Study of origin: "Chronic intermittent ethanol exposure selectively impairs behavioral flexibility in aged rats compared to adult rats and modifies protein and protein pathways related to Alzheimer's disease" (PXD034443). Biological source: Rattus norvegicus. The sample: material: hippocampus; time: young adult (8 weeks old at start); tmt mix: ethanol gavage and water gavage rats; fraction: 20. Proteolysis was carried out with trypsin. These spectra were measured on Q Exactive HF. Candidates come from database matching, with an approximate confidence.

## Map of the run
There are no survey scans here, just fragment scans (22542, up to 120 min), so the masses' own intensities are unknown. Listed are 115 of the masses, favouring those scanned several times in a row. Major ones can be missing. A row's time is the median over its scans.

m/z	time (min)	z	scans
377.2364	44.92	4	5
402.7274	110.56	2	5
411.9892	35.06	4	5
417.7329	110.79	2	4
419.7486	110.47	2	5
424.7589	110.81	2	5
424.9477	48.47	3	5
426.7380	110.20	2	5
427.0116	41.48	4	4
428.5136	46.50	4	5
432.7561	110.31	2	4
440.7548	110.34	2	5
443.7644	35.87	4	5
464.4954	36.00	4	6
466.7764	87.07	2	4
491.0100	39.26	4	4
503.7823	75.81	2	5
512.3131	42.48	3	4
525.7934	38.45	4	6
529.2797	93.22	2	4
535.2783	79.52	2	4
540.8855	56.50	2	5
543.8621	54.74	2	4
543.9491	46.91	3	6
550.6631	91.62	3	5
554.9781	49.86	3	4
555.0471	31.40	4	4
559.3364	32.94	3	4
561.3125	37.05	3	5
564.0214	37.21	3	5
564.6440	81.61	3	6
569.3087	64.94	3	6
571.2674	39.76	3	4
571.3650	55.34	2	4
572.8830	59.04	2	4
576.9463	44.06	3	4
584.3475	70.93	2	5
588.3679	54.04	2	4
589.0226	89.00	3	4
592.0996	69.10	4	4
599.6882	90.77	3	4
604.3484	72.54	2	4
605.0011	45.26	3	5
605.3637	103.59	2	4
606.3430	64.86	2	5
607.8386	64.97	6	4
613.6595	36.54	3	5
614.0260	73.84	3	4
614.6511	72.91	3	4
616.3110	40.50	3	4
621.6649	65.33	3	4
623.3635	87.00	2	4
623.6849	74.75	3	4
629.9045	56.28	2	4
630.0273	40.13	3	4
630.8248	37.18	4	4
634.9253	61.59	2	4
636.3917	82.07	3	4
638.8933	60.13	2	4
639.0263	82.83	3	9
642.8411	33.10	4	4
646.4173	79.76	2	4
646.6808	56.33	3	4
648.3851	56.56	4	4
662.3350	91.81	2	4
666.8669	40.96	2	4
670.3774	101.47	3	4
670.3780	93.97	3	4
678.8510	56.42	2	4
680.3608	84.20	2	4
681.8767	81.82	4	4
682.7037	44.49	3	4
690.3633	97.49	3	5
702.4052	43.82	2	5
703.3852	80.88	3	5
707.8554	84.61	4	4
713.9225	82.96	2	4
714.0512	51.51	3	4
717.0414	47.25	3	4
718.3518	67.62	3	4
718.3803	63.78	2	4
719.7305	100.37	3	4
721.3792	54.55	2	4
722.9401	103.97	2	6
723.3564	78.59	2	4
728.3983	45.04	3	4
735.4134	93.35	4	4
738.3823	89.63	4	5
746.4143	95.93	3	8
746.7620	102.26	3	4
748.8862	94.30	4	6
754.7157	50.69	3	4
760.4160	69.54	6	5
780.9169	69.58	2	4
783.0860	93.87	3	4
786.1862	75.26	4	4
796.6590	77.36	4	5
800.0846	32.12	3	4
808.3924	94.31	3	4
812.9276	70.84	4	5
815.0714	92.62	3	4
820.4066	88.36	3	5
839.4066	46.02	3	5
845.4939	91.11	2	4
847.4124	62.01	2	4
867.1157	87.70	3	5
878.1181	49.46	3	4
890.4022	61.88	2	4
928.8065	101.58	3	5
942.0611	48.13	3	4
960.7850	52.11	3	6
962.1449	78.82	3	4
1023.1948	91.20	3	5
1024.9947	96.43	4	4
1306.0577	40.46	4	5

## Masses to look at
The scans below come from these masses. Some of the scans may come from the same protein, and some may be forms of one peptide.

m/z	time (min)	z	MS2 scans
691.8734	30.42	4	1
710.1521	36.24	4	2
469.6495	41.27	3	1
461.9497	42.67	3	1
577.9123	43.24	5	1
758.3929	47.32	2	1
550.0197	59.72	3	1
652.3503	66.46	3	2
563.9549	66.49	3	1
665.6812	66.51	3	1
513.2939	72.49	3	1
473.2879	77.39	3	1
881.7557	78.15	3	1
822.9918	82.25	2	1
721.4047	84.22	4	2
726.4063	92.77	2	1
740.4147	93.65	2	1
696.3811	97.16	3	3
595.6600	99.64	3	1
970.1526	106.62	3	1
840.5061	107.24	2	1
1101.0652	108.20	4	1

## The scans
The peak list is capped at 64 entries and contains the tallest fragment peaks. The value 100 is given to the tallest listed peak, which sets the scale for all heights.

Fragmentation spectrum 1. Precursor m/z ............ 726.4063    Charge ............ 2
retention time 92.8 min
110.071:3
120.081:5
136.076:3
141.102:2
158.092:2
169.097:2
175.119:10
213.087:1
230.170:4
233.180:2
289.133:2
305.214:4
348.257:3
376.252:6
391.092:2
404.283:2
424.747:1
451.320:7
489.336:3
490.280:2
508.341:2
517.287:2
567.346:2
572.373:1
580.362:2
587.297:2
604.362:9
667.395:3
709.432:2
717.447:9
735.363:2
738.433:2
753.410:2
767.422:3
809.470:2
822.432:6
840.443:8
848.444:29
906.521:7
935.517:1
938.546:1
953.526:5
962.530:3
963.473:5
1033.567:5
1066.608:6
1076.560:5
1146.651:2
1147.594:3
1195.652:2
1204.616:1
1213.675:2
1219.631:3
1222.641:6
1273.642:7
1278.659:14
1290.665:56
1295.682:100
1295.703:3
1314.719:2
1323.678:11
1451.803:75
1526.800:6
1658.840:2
Rank 1: [TMTpro]-AIDLMNALMR
Confidence in the match: almost certain
Source protein: Spermatid perinuclear RNA-binding protein (Strbp, Q9JKU6)
Fragment assignments: 158.092: y1-NH3, 175.119: y1, 289.133: y2-NH3, 305.214: cleaved tag, 348.257: a1, 376.252: b1, 489.336: b2, 490.280: y4, 587.297: y5-NH3, 604.362: b3, 717.447: b4, 735.363: y6, 848.444: y7, 962.530: b6, 963.473: y8, 1033.567: b7, 1076.560: y9, 1146.651: b8, 1451.803: precursor

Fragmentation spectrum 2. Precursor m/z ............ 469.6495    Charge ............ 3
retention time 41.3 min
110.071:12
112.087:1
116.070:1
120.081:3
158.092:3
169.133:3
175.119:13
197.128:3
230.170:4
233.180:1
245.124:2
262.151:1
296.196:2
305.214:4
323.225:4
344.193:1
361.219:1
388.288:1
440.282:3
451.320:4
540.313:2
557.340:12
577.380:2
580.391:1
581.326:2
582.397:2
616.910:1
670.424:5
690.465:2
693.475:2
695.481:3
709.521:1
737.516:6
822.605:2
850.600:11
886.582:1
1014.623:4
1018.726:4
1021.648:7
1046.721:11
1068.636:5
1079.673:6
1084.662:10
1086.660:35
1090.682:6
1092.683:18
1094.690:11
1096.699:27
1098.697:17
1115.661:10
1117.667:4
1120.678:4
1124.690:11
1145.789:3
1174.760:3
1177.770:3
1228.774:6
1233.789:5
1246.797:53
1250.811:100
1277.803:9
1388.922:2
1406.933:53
Rank 1: [TMTpro]-K[TMTpro]IPVVSR
Confidence in the match: highly likely
Source protein: Splicing factor, arginine/serine-rich 14 (Predicted) (Sugp2, A6KA71)
Fragment assignments: 112.087: Imm-R-NH3, 158.092: y1-NH3, 175.119: y1, 245.124: y2-NH3, 262.151: y2, 305.214: cleaved tag, 344.193: y3-NH3, 361.219: y3, 540.313: y5-NH3, 557.340: y5, 616.910: b6 2+, 670.424: y6, 709.521: a1, 737.516: b1, 822.605: a2, 850.600: b2, 1018.726: a4, 1046.721: b4, 1145.789: b5, 1406.933: precursor

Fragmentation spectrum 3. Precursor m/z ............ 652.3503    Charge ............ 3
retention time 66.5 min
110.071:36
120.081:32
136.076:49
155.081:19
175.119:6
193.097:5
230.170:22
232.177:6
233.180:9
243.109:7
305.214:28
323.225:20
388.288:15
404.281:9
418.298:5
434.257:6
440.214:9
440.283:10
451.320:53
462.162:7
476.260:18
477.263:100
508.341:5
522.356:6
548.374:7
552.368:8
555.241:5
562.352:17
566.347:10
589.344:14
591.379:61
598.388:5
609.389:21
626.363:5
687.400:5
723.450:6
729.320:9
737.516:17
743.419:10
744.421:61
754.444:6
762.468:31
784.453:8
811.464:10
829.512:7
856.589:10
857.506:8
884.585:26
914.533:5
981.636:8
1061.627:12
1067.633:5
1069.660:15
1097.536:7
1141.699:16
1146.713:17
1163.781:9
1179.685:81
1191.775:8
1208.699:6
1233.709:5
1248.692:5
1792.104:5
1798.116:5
Rank 1: no peptide assigned

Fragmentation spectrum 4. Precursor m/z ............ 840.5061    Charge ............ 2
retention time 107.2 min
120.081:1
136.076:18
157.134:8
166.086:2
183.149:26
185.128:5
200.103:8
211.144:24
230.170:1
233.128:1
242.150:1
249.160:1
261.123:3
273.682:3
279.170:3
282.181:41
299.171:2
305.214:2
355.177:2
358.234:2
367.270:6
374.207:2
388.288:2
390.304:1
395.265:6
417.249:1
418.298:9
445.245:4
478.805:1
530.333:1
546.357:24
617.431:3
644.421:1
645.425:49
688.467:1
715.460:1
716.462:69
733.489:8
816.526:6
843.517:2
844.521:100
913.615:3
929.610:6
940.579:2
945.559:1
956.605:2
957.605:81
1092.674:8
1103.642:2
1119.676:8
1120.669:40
Rank 1: [TMTpro]-LQVAQLYPIAIF
Confidence in the match: almost certain
Source protein: Disks large homolog 2 (Dlg2, Q63622)
Fragment assignments: 120.081: Imm-F, 136.076: Imm-Y, 157.134: IA-CO internal, 166.086: y1, 183.149: PI-CO internal, 185.128: IA internal, 200.103: AQ internal, 211.144: PI internal, 233.128: YP-CO internal, 242.150: QL internal, 261.123: YP internal, 279.170: y2, 282.181: PIA internal, 299.171: QVA internal, 305.214: cleaved tag, 374.207: LYP internal, 390.304: a1, 395.265: PIAI internal, 418.298: b1, 445.245: YPIA internal, 546.357: b2, 617.431: a3, 645.425: b3, 688.467: a4, 716.462: b4, 816.526: a5, 844.521: b5, 929.610: a6, 940.579: b6-NH3, 957.605: b6, 1092.674: a7, 1103.642: b7-NH3, 1120.669: b7

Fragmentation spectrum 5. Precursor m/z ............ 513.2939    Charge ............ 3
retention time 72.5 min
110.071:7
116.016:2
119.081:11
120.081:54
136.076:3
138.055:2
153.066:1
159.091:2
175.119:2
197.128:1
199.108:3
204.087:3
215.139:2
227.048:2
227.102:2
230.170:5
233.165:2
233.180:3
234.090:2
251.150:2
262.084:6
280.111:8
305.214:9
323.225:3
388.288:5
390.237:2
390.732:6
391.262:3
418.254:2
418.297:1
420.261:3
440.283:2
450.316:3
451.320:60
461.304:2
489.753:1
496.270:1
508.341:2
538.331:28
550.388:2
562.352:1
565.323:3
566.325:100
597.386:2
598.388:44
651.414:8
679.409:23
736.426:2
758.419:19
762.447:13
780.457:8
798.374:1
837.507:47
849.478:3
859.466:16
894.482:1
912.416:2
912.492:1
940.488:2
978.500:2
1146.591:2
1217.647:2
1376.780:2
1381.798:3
Rank 1: [TMTpro]-NFITC[Carbamidomethyl]FK[TMTpro]
Confidence in the match: almost certain
Source protein: UPF0598 protein C8orf82 homolog (Q642A4)
Fragment assignments: 120.081: Imm-F, 197.128: IT-H2O internal, 215.139: IT internal, 234.090: TC[Carbamidomethyl]-CO internal, 262.084: TC[Carbamidomethyl] internal, 305.214: cleaved tag, 391.262: a1, 451.320: y1, 538.331: a2, 566.325: b2, 598.388: y2, 651.414: a3, 679.409: b3, 758.419: y3, 762.447: b4-H2O, 780.457: b4, 859.466: y4, 912.492: a5, 940.488: b5

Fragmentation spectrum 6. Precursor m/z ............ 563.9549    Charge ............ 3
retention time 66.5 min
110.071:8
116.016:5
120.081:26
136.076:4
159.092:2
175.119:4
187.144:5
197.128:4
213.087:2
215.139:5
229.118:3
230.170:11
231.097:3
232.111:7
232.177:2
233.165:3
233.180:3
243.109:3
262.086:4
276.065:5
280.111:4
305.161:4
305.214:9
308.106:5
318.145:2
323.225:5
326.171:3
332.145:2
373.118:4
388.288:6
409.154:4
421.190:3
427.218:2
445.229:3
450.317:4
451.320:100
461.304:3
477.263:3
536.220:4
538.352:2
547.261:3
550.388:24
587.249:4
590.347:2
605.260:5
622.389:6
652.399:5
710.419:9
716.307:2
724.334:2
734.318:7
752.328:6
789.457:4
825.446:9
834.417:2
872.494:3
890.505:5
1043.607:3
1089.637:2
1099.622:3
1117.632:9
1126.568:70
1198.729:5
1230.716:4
Rank 1: LTETC[Carbamidomethyl]FLDC[Carbamidomethyl]VK[TMTpro]
Confidence in the match: almost certain
Source protein: Mitochondrial import inner membrane translocase subunit Tim9 (Timm9, Q9WV97)
Fragment assignments: 120.081: Imm-F, 187.144: a2, 197.128: b2-H2O, 213.087: TE-H2O internal, 215.139: b2, 229.118: LD internal, 231.097: TE internal, 262.086: TC[Carbamidomethyl] internal, 276.065: DC[Carbamidomethyl] internal, 280.111: C[Carbamidomethyl]F-CO internal, 305.214: cleaved tag, 308.106: C[Carbamidomethyl]F internal, 326.171: b3-H2O, 332.145: TET internal, 409.154: TC[Carbamidomethyl]F internal, 421.190: C[Carbamidomethyl]FL internal, 427.218: b4-H2O, 445.229: b4, 451.320: y1, 536.220: C[Carbamidomethyl]FLD internal, 550.388: y2, 587.249: b5-H2O, 605.260: b5, 710.419: y3, 724.334: a6, 734.318: b6-H2O, 752.328: b6, 825.446: y4

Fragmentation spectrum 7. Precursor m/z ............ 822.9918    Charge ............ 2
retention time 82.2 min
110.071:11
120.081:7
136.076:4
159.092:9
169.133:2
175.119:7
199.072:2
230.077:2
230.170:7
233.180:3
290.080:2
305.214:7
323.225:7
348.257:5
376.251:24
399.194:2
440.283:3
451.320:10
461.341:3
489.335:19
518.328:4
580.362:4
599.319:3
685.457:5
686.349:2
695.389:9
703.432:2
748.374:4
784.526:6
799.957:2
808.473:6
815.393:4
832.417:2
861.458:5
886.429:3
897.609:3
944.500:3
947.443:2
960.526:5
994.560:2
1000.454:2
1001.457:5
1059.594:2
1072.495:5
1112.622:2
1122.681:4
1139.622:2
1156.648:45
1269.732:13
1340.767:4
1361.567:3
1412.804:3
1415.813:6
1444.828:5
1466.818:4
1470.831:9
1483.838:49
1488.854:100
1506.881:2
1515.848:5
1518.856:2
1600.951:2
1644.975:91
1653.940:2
Rank 1: [TMTpro]-ALPVVLGTQTWR
Confidence in the match: almost certain
Source protein: F-box and WD-40 domain protein 17 (Fbxw17, D3Z9G1)
Fragment assignments: 159.092: Imm-W, 175.119: y1, 305.214: cleaved tag, 348.257: a1, 376.251: b1, 461.341: a2, 489.335: b2, 685.457: b4, 748.374: y6, 784.526: b5, 861.458: y7, 897.609: b6, 960.526: y8, 1059.594: y9, 1139.622: y10-NH3, 1156.648: y10, 1269.732: y11, 1644.975: precursor

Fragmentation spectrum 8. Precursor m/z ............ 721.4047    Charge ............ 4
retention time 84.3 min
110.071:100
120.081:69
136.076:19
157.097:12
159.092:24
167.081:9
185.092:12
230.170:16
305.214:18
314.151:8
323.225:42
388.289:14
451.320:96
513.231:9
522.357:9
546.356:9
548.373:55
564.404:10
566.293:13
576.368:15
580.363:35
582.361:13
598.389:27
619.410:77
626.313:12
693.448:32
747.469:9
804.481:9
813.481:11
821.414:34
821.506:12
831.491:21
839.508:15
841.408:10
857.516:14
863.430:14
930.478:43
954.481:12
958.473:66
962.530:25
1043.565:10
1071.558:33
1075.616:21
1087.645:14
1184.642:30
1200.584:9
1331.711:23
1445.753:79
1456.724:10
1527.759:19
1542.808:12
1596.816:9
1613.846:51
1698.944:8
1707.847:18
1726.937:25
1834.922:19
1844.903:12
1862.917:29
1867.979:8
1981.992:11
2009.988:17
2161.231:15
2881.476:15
Rank 1: [TMTpro]-QLC[Carbamidomethyl]DHILFNPAIWIHTPAK[TMTpro]
Confidence in the match: almost certain
Source protein: Neurobeachin (Nbea, A0A8I6AP41)
Fragment assignments: 110.071: Imm-H, 120.081: Imm-F, 159.092: Imm-W, 305.214: cleaved tag, 451.320: y1, 522.357: y2, 546.356: b2, 619.410: y3, 821.414: b4, 839.508: y5-H2O, 857.516: y5, 930.478: a5, 958.473: b5, 1043.565: a6, 1071.558: b6, 1184.642: b7, 1331.711: b8, 1445.753: b9, 1542.808: b10, 1596.816: b11-NH3, 1613.846: b11, 1726.937: b12

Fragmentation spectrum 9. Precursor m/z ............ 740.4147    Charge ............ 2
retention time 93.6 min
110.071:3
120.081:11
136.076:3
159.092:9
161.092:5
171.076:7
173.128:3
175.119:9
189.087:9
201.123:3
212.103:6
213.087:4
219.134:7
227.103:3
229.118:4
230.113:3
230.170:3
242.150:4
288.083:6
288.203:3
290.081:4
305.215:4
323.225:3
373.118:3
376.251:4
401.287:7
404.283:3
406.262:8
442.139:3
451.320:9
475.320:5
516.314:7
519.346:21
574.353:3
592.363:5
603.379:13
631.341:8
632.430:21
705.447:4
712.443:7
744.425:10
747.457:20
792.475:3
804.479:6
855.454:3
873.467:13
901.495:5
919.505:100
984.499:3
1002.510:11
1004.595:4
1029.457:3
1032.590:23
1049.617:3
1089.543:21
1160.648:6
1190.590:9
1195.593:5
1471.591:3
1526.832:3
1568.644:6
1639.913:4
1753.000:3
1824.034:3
Rank 1: [TMTpro]-TLLN[Deamidated]GDLQTSI
Confidence in the match: almost certain
Source protein: Somatostatin receptor type 2 (Sstr2, P30680)
Fragment assignments: 161.092: TS-CO internal, 171.076: TS-H2O internal, 189.087: TS internal, 201.123: y2-H2O, 212.103: QT-H2O internal, 219.134: y2, 229.118: LN[Deamidated] internal, 230.113: QT internal, 242.150: LQ internal, 288.083: N[Deamidated]GD internal, 305.215: cleaved tag, 406.262: b1, 519.346: b2, 632.430: b3, 747.457: b4, 804.479: b5, 901.495: b6-H2O, 919.505: b6, 1004.595: a7, 1032.590: b7, 1160.648: b8

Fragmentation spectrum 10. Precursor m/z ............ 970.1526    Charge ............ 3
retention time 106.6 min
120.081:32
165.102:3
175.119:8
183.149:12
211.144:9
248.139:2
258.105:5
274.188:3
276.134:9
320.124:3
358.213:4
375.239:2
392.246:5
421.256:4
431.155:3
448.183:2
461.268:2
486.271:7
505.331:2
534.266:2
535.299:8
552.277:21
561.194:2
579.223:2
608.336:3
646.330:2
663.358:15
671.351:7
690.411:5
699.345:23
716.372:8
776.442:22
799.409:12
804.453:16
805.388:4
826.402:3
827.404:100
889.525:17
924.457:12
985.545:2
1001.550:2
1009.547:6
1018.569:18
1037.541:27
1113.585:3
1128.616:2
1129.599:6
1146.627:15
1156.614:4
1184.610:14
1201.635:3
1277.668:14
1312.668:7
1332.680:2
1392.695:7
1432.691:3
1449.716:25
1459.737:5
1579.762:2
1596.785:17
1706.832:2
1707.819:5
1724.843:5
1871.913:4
Rank 1: [TMTpro]-SC[Carbamidomethyl]FQPLFQFGDMQEIIQNFVR
Confidence in the match: almost certain
Source protein: Protein NDRG2 (Ndrg2, Q8VBU2)
Fragment assignments: 120.081: Imm-F, 175.119: y1, 183.149: PL-CO internal, 211.144: PL internal, 248.139: FQ-CO internal, 274.188: y2, 276.134: FQ internal, 320.124: FGD internal, 358.213: PLF internal, 392.246: b1, 421.256: y3, 448.183: QFGD internal, 486.271: FQPL internal, 534.266: b2-H2O, 535.299: y4, 552.277: b2, 646.330: y5-NH3, 663.358: y5, 671.351: a3, 699.345: b3, 776.442: y6, 799.409: a4, 827.404: b4, 889.525: y7, 924.457: b5, 1001.550: y8-NH3, 1009.547: a6, 1018.569: y8, 1037.541: b6, 1128.616: y9-H2O, 1129.599: y9-NH3, 1146.627: y9, 1156.614: a7, 1184.610: b7, 1277.668: y10, 1312.668: b8, 1392.695: y11, 1432.691: y12-NH3, 1449.716: y12, 1459.737: b9, 1579.762: y13-NH3, 1596.785: y13, 1706.832: y14-H2O, 1707.819: y14-NH3, 1724.843: y14, 1871.913: y15

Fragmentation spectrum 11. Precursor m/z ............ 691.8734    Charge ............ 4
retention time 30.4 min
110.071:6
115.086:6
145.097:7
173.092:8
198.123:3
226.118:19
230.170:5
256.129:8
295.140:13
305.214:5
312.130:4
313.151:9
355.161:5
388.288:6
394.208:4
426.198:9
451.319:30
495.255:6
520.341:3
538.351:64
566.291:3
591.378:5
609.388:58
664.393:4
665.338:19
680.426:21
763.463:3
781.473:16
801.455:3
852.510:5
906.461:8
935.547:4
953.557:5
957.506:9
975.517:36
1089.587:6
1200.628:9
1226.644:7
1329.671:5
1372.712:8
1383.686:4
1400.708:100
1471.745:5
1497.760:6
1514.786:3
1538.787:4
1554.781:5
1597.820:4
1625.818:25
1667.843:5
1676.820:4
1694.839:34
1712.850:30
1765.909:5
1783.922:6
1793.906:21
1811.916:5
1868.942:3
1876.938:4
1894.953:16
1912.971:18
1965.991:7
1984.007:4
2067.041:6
Rank 1: SSHGSSK[TMTpro]PQEAPQSVTATAASK[TMTpro]
Confidence in the match: almost certain
Source protein: Neurobeachin (Nbea, A0A8I6AP41)
Fragment assignments: 110.071: Imm-H, 145.097: TA-CO internal, 173.092: TA internal, 198.123: PQ-CO internal, 226.118: PQ internal, 295.140: PQS-H2O internal, 305.214: cleaved tag, 312.130: b3, 313.151: PQS internal, 355.161: PQE internal, 426.198: PQEA internal, 451.319: y1, 520.341: y2-H2O, 538.351: y2, 591.378: y3-H2O, 609.388: y3, 664.393: GSSK[TMTpro] internal, 665.338: b10 2+, 680.426: y4, 763.463: y5-H2O, 781.473: y5, 852.510: y6, 906.461: b15 2+, 935.547: y7-H2O, 953.557: y7, 957.506: b7-H2O, 975.517: b7, 1200.628: b9, 1329.671: b10, 1372.712: a11, 1383.686: b11-NH3, 1400.708: b11, 1497.760: b12, 1597.820: a13, 1625.818: b13, 1694.839: b14-H2O, 1712.850: b14, 1783.922: a15, 1793.906: b15-H2O, 1811.916: b15, 1894.953: b16-H2O, 1912.971: b16, 1965.991: b17-H2O, 1984.007: b17, 2067.041: b18-H2O

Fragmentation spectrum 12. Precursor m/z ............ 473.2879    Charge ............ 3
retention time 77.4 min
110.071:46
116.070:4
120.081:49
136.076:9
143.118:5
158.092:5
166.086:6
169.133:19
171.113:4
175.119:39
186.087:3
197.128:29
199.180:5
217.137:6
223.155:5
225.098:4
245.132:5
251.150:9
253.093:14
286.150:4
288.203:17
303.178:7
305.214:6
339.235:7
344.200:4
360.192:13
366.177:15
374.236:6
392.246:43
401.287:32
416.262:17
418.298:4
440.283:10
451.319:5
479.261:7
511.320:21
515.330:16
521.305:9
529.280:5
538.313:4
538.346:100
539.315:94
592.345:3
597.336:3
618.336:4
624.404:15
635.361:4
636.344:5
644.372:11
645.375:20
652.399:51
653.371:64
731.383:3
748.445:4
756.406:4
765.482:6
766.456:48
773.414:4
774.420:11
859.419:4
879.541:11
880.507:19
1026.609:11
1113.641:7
Rank 1: [TMTpro]-SFLLDHLLR
Confidence in the match: almost certain
Source protein: RING finger protein 112 (Rnf112, O70418)
Fragment assignments: 110.071: Imm-H, 120.081: Imm-F, 158.092: y1-NH3, 175.119: y1, 223.155: HL-CO internal, 225.098: DH-CO internal, 251.150: HL internal, 253.093: DH internal, 288.203: y2, 305.214: cleaved tag, 366.177: LDH internal, 392.246: b1, 401.287: y3, 479.261: LLDH internal, 511.320: a2, 521.305: b2-H2O, 538.346: y4, 539.315: b2, 624.404: a3, 635.361: y5-H2O, 636.344: y5-NH3, 652.399: b3, 653.371: y5, 748.445: y6-H2O, 765.482: b4, 766.456: y6, 879.541: y7, 880.507: b5, 1026.609: y8

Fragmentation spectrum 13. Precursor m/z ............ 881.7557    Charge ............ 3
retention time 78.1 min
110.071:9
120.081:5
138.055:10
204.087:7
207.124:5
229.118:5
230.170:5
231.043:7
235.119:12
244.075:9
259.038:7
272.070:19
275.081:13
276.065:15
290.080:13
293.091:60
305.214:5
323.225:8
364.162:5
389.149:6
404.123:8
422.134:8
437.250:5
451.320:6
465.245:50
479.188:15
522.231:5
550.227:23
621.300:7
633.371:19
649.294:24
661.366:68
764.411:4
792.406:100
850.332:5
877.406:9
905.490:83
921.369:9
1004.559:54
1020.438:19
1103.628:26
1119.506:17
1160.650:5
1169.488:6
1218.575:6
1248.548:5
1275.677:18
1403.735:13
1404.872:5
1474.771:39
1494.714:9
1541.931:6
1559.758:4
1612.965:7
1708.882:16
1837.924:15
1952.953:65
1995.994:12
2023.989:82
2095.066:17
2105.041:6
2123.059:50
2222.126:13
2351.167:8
Rank 1: [TMTpro]-C[Carbamidomethyl]PVMLVVGDQAPHEDAVVEC[Carbamidomethyl]N
Confidence in the match: almost certain
Source protein: Protein NDRG2 (Ndrg2, Q8VBU2)
Fragment assignments: 110.071: Imm-H, 207.124: PH-CO internal, 229.118: VE internal, 235.119: PH internal, 272.070: EC[Carbamidomethyl]-H2O internal, 275.081: y2-H2O, 276.065: y2-NH3, 290.080: EC[Carbamidomethyl] internal, 293.091: y2, 305.214: cleaved tag, 364.162: PHE internal, 389.149: VEC[Carbamidomethyl] internal, 404.123: y3-H2O, 422.134: y3, 437.250: a1, 465.245: b1, 479.188: PHED internal, 550.227: PHEDA internal, 633.371: a3, 649.294: PHEDAV internal, 661.366: b3, 764.411: a4, 792.406: b4, 905.490: b5, 1004.559: b6, 1103.628: b7, 1160.650: b8, 1169.488: y10, 1275.677: b9, 1403.735: b10, 1474.771: b11, 1708.882: b13, 1837.924: b14, 1952.953: b15, 1995.994: a16, 2023.989: b16, 2095.066: a17, 2105.041: b17-H2O, 2123.059: b17, 2222.126: b18, 2351.167: b19

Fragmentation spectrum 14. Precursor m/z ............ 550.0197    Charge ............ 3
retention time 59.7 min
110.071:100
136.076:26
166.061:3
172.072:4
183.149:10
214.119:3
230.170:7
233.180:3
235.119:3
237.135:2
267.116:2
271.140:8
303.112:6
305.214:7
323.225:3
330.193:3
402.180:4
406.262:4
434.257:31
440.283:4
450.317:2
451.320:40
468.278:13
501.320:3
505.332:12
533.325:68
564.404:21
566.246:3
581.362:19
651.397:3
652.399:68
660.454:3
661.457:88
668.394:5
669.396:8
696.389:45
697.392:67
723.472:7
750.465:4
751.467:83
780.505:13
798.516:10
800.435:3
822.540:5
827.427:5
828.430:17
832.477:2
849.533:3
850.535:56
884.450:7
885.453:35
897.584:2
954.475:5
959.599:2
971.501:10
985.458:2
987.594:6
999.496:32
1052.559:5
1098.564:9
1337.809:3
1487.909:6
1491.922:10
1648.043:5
Rank 1: [TMTpro]-YLAVVHPIK[TMTpro]
Confidence in the match: almost certain
Source protein: Somatostatin receptor type 2 (Sstr2, P30680)
Fragment assignments: 110.071: Imm-H, 136.076: Imm-Y, 235.119: HP internal, 237.135: VH internal, 305.214: cleaved tag, 440.283: a1, 451.320: y1, 468.278: b1, 564.404: y2, 581.362: b2, 652.399: b3, 661.457: y3, 723.472: a4, 751.467: b4, 780.505: y4-H2O, 798.516: y4, 822.540: a5, 850.535: b5, 897.584: y5, 959.599: a6, 987.594: b6, 1648.043: precursor

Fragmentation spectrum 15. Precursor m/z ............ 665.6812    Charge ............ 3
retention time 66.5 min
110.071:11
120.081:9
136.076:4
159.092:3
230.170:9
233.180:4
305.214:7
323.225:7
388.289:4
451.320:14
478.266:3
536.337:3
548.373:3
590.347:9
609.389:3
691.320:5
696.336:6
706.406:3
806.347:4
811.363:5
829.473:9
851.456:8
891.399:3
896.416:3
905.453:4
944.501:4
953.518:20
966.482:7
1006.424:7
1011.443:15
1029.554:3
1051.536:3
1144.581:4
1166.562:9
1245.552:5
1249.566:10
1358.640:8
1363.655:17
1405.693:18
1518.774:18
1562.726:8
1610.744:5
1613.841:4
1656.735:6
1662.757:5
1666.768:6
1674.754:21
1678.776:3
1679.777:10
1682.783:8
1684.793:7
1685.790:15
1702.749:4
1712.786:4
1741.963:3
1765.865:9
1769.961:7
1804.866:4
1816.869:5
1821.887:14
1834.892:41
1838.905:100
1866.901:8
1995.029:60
Rank 1: [TMTpro]-GDIPGLGDDGYGTK[TMTpro] + a sodium ion in place of a proton (+21.982 Da) (site open)
Confidence in the match: about even
Source protein: Disks large homolog 2 (Dlg2, Q63622), if the peptide is right
Fragment assignments: 136.076: Imm-Y, 305.214: cleaved tag, 451.320: y1, 590.347: b3, 609.389: y3, 829.473: y5, 966.482: y6, 1029.554: b8, 1166.562: b9, 1405.693: y11, 1518.774: y12, 1995.029: precursor

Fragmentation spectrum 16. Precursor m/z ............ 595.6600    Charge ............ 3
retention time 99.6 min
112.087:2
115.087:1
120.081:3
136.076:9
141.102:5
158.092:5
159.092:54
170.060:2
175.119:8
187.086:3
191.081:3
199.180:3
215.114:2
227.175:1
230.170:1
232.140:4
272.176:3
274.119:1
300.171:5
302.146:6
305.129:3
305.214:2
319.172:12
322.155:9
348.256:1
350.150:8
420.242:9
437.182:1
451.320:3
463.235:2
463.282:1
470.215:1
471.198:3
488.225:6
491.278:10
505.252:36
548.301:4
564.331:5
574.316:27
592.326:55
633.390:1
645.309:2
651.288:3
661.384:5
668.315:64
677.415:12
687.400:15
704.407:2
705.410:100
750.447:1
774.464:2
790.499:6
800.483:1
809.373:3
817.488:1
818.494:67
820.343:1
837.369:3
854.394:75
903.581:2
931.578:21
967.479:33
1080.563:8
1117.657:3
Rank 1: [TMTpro]-DATLLLWYWSGR
Confidence in the match: almost certain
Source protein: Neurobeachin (Nbea, A0A8I6AP41)
Fragment assignments: 112.087: Imm-R-NH3, 136.076: Imm-Y, 158.092: y1-NH3, 159.092: Imm-W, 175.119: y1, 199.180: LL-CO internal, 215.114: y2-NH3, 227.175: LL internal, 232.140: y2, 272.176: LW-CO internal, 274.119: WS internal, 300.171: LW internal, 302.146: y3-NH3, 305.214: cleaved tag, 319.172: y3, 322.155: WY-CO internal, 350.150: WY internal, 420.242: b1, 437.182: YWS internal, 463.235: LWY internal, 463.282: a2, 488.225: y4-NH3, 491.278: b2, 505.252: y4, 564.331: a3, 574.316: b3-H2O, 592.326: b3, 651.288: y5-NH3, 668.315: y5, 677.415: a4, 687.400: b4-H2O, 705.410: b4, 790.499: a5, 800.483: b5-H2O, 818.494: b5, 837.369: y6-NH3, 854.394: y6, 903.581: a6, 931.578: b6, 967.479: y7, 1080.563: y8, 1117.657: b7

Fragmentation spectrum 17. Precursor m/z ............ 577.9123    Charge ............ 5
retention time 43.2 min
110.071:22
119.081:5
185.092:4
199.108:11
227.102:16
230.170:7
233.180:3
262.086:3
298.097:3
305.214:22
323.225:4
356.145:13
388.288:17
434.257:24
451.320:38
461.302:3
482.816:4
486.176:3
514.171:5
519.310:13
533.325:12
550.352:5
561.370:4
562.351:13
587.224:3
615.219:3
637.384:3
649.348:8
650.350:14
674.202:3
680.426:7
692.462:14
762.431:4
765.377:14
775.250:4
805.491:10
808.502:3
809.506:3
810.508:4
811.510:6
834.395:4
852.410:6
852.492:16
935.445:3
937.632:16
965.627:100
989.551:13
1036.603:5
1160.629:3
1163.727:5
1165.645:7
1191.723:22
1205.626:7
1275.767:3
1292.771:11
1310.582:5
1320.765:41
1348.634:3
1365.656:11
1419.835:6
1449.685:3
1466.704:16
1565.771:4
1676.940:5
Rank 1: [TMTpro]-EVK[TMTpro]PEEVTC[Carbamidomethyl]SEHC[Carbamidomethyl]LQK[TMTpro]
Confidence in the match: almost certain
Source protein: Mitochondrial import inner membrane translocase subunit Tim9 (Timm9, Q9WV97)
Fragment assignments: 110.071: Imm-H, 199.108: PE-CO internal, 227.102: PE internal, 262.086: TC[Carbamidomethyl] internal, 298.097: HC[Carbamidomethyl] internal, 305.214: cleaved tag, 356.145: PEE internal, 434.257: b1, 451.320: y1, 514.171: C[Carbamidomethyl]SEH internal, 533.325: b2, 561.370: y2-H2O, 562.351: y2-NH3, 692.462: y3, 852.492: y4, 937.632: a3, 965.627: b3, 989.551: y5, 1163.727: a5, 1191.723: b5, 1205.626: y7, 1292.771: a6, 1320.765: b6, 1348.634: y8-NH3, 1365.656: y8, 1419.835: b7, 1449.685: y9-NH3, 1466.704: y9, 1565.771: y10

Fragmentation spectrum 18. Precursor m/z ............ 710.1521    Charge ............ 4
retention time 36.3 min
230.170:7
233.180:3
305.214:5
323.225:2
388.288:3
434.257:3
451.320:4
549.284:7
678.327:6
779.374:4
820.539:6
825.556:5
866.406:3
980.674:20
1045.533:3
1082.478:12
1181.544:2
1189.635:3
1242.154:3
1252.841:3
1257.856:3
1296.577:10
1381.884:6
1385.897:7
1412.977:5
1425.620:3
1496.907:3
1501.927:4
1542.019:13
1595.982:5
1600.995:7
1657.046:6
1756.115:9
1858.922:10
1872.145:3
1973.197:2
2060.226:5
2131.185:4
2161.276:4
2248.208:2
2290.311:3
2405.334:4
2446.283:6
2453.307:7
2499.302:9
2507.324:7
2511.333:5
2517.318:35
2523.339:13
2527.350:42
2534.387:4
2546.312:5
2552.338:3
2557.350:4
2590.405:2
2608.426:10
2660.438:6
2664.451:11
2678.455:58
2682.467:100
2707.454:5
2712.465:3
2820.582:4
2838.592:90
Rank 1: [TMTpro]-EDETSTDVDEK[TMTpro]PK[TMTpro]K[TMTpro]
Confidence in the match: almost certain
Source protein: Monocarboxylate transporter 1 (Slc16a1, P53987)
Fragment assignments: 305.214: cleaved tag, 434.257: b1, 451.320: y1, 549.284: b2, 678.327: b3, 779.374: b4, 866.406: b5, 980.674: y3, 1082.478: b7, 1181.544: b8, 1296.577: b9, 1412.977: y4, 1425.620: b10, 1542.019: y5, 1657.046: y6, 1756.115: y7

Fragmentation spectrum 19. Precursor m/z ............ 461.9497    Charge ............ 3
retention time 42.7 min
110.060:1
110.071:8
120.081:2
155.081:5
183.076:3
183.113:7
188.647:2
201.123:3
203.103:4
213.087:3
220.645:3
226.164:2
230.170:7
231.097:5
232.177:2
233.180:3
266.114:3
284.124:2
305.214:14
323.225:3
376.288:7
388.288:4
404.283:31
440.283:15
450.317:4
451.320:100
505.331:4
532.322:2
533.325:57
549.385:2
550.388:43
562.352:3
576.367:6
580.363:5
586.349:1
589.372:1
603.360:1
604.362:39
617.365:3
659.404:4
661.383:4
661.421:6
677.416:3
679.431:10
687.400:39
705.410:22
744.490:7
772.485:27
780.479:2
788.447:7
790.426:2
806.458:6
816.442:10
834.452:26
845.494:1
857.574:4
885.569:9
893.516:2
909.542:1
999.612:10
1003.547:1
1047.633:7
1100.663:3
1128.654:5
Rank 1: [TMTpro]-VEATEVK[TMTpro]
Confidence in the match: almost certain
Source protein: Neurobeachin (Nbea, A0A8I6AP41)
Fragment assignments: 203.103: TE-CO internal, 213.087: TE-H2O internal, 226.164: y1 2+, 231.097: TE internal, 305.214: cleaved tag, 376.288: a1, 404.283: b1, 451.320: y1, 505.331: a2, 533.325: b2, 550.388: y2, 576.367: a3, 586.349: b3-H2O, 604.362: b3, 661.421: y3-H2O, 677.416: a4, 679.431: y3, 687.400: b4-H2O, 705.410: b4, 780.479: y4, 806.458: a5, 816.442: b5-H2O, 834.452: b5

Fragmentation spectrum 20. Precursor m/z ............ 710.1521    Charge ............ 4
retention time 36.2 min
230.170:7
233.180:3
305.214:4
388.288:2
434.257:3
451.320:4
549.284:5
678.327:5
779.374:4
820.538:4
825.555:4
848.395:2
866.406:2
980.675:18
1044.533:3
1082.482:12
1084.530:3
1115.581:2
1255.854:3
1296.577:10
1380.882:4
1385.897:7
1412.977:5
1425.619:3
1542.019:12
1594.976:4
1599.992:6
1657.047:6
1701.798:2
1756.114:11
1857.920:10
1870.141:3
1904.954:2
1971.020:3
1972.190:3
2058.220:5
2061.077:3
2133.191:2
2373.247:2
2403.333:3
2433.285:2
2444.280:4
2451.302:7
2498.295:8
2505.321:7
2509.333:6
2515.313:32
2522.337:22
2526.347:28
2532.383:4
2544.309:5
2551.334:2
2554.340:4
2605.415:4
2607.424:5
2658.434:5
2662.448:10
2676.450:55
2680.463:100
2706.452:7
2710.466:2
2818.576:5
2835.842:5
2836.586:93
The same precursor as scan 18 and at about the same time. The peaks in common include that scan's b9, b10, y1, y3, y4, y5, y6 and y7.
Rank 1: [TMTpro]-EDETSTDVDEK[TMTpro]PK[TMTpro]K[TMTpro]
Confidence in the match: almost certain
Source protein: Monocarboxylate transporter 1 (Slc16a1, P53987)
Fragment assignments: 305.214: cleaved tag, 434.257: b1, 451.320: y1, 549.284: b2, 678.327: b3, 779.374: b4, 848.395: b5-H2O, 866.406: b5, 980.675: y3, 1082.482: b7, 1296.577: b9, 1412.977: y4, 1425.619: b10, 1542.019: y5, 1657.047: y6, 1756.114: y7, 1857.920: b11, 1972.190: y9

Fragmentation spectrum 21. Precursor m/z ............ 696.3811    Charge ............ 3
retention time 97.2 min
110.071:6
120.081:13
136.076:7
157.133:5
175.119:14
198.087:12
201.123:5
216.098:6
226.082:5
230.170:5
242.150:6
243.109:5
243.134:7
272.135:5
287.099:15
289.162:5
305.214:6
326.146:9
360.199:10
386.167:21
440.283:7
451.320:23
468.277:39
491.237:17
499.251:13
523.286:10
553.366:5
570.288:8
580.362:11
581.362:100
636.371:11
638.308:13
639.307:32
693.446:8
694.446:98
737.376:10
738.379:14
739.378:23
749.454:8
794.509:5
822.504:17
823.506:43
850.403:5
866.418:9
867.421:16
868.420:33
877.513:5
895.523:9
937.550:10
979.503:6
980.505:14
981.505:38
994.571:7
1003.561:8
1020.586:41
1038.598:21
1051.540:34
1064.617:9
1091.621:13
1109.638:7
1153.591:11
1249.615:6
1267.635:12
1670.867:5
Rank 1: [TMTpro]-YLLQNTALEVFMANR
Confidence in the match: almost certain
Source protein: Neurobeachin (Nbea, A0A8I6AP41)
Fragment assignments: 120.081: Imm-F, 136.076: Imm-Y, 175.119: y1, 198.087: NT-H2O internal, 216.098: NT internal, 242.150: LQ internal, 243.109: QN internal, 243.134: LE internal, 272.135: y2-NH3, 289.162: y2, 305.214: cleaved tag, 360.199: y3, 440.283: a1, 468.277: b1, 491.237: y4, 553.366: a2, 581.362: b2, 638.308: y5, 694.446: b3, 737.376: y6, 794.509: a4, 822.504: b4, 866.418: y7, 979.503: y8

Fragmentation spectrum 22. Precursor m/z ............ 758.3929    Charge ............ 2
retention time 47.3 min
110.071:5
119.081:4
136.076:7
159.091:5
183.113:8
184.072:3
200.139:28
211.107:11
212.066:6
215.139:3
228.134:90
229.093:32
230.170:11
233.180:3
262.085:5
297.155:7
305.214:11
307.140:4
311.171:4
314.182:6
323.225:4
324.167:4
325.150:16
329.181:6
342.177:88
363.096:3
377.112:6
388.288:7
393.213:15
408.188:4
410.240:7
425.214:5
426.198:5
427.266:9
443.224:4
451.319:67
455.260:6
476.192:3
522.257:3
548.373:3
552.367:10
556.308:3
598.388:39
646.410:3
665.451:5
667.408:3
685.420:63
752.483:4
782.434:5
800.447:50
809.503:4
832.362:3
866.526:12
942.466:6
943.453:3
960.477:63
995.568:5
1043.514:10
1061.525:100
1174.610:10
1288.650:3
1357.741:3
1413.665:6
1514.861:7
Rank 1: INNITC[Carbamidomethyl]DSFK[TMTpro]
Confidence in the match: almost certain
Source protein: Phytanoyl-CoA hydroxylase-interacting protein-like (Phyhipl, Q6AYN4)
Fragment assignments: 200.139: a2, 211.107: b2-NH3, 215.139: IT internal, 228.134: b2, 229.093: NN internal, 262.085: TC[Carbamidomethyl] internal, 305.214: cleaved tag, 311.171: NIT-H2O internal, 314.182: a3, 324.167: b3-H2O, 325.150: b3-NH3, 329.181: NIT internal, 342.177: b3, 363.096: C[Carbamidomethyl]DS internal, 377.112: TC[Carbamidomethyl]D internal, 427.266: a4, 443.224: NNIT internal, 451.319: y1, 455.260: b4, 522.257: y6-H2O 2+, 556.308: b5, 598.388: y2, 667.408: y3-H2O, 685.420: y3, 782.434: y4-H2O, 800.447: y4, 942.466: y5-H2O, 943.453: y5-NH3, 960.477: y5, 1043.514: y6-H2O, 1061.525: y6, 1174.610: y7, 1288.650: y8

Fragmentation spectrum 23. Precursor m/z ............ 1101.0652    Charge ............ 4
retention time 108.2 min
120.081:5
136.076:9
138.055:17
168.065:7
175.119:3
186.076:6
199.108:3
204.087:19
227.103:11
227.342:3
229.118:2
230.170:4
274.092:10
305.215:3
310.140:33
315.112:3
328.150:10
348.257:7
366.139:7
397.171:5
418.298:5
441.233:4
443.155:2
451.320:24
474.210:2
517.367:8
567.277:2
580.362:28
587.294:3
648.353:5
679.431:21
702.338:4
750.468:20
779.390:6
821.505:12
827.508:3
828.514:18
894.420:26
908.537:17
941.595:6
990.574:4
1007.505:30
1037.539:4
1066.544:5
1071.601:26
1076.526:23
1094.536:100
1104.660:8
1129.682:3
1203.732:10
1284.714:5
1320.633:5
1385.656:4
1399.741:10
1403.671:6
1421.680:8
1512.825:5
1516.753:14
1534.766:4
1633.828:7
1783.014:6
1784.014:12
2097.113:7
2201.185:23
Rank 1: [TMTpro]-LDDMDLSPETLVGGEN[Deamidated]GALVEVESLLDNVYSAAVEK[TMTpro]
Confidence in the match: highly likely
Source protein: Neurobeachin (Nbea, A0A8I6AP41)
Fragment assignments: 136.076: Imm-Y, 199.108: PE-CO internal, 227.103: PE internal, 229.118: DL internal, 305.215: cleaved tag, 310.140: PET-H2O internal, 328.150: PET internal, 418.298: b1, 441.233: PETL internal, 451.320: y1, 580.362: y2, 648.353: b3, 679.431: y3, 750.468: y4, 779.390: b4, 821.505: y5, 894.420: b5, 908.537: y6, 1007.505: b6, 1066.544: a7, 1071.601: y7, 1076.526: b7-H2O, 1094.536: b7, 1284.714: y9, 1320.633: b9, 1399.741: y10, 1403.671: b10-H2O, 1421.680: b10, 1512.825: y11, 1516.753: b11-H2O, 1534.766: b11, 1633.828: b12

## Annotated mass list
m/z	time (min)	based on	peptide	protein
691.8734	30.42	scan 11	SSHGSSK[TMTpro]PQEAPQSVTATAASK[TMTpro]	Nbea
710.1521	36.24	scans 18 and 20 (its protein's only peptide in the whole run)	[TMTpro]-EDETSTDVDEK[TMTpro]PK[TMTpro]K[TMTpro]	Slc16a1 (rests on one peptide)
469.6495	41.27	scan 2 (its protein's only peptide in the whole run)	[TMTpro]-K[TMTpro]IPVVSR	Sugp2 (rests on one peptide)
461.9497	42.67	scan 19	[TMTpro]-VEATEVK[TMTpro]	Nbea
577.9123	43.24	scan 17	[TMTpro]-EVK[TMTpro]PEEVTC[Carbamidomethyl]SEHC[Carbamidomethyl]LQK[TMTpro]	Timm9
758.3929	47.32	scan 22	INNITC[Carbamidomethyl]DSFK[TMTpro]	Phyhipl
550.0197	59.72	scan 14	[TMTpro]-YLAVVHPIK[TMTpro]	Sstr2
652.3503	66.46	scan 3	unlabelled	-
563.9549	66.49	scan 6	LTETC[Carbamidomethyl]FLDC[Carbamidomethyl]VK[TMTpro]	Timm9
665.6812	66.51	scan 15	[TMTpro]-GDIPGLGDDGYGTK[TMTpro] and a sodium ion in place of a proton (+21.982 Da), position not fixed by the fragments (only a guess)	Dlg2, if the peptide is right
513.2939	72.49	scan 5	[TMTpro]-NFITC[Carbamidomethyl]FK[TMTpro]	UPF0598 protein C8orf82 homolog (Q642A4)
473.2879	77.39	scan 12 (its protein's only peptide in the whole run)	[TMTpro]-SFLLDHLLR	Rnf112 (rests on one peptide)
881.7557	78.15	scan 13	[TMTpro]-C[Carbamidomethyl]PVMLVVGDQAPHEDAVVEC[Carbamidomethyl]N	Ndrg2
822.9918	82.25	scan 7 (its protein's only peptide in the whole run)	[TMTpro]-ALPVVLGTQTWR	Fbxw17 (rests on one peptide)
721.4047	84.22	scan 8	[TMTpro]-QLC[Carbamidomethyl]DHILFNPAIWIHTPAK[TMTpro]	Nbea
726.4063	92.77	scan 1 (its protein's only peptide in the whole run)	[TMTpro]-AIDLMNALMR	Strbp (rests on one peptide)
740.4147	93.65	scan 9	[TMTpro]-TLLN[Deamidated]GDLQTSI	Sstr2
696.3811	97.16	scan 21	[TMTpro]-YLLQNTALEVFMANR	Nbea
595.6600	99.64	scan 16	[TMTpro]-DATLLLWYWSGR	Nbea
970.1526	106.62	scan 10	[TMTpro]-SC[Carbamidomethyl]FQPLFQFGDMQEIIQNFVR	Ndrg2
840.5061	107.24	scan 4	[TMTpro]-LQVAQLYPIAIF	Dlg2
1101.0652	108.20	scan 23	[TMTpro]-LDDMDLSPETLVGGEN[Deamidated]GALVEVESLLDNVYSAAVEK[TMTpro]	Nbea

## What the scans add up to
- Scans 6 and 17: 2 peptides of Mitochondrial import inner membrane translocase subunit Tim9 (Timm9, Q9WV97). These scans cover residues 24-34 and 40-55 of its 89 residues.
- Scans 8, 11, 16, 19, 21 and 23: 6 peptides of Neurobeachin (Nbea, A0A8I6AP41). These scans cover residues 585-603, 1056-1098, 1486-1507, 2209-2223 and 2755-2766 of its 2956 residues.
- Scans 9 and 14: 2 peptides of Somatostatin receptor type 2 (Sstr2, P30680). These scans cover residues 141-149 and 359-369 of its 369 residues.
- Scans 10 and 13: 2 peptides of Protein NDRG2 (Ndrg2, Q8VBU2). These scans cover residues 77-97 and 255-275 of its 371 residues.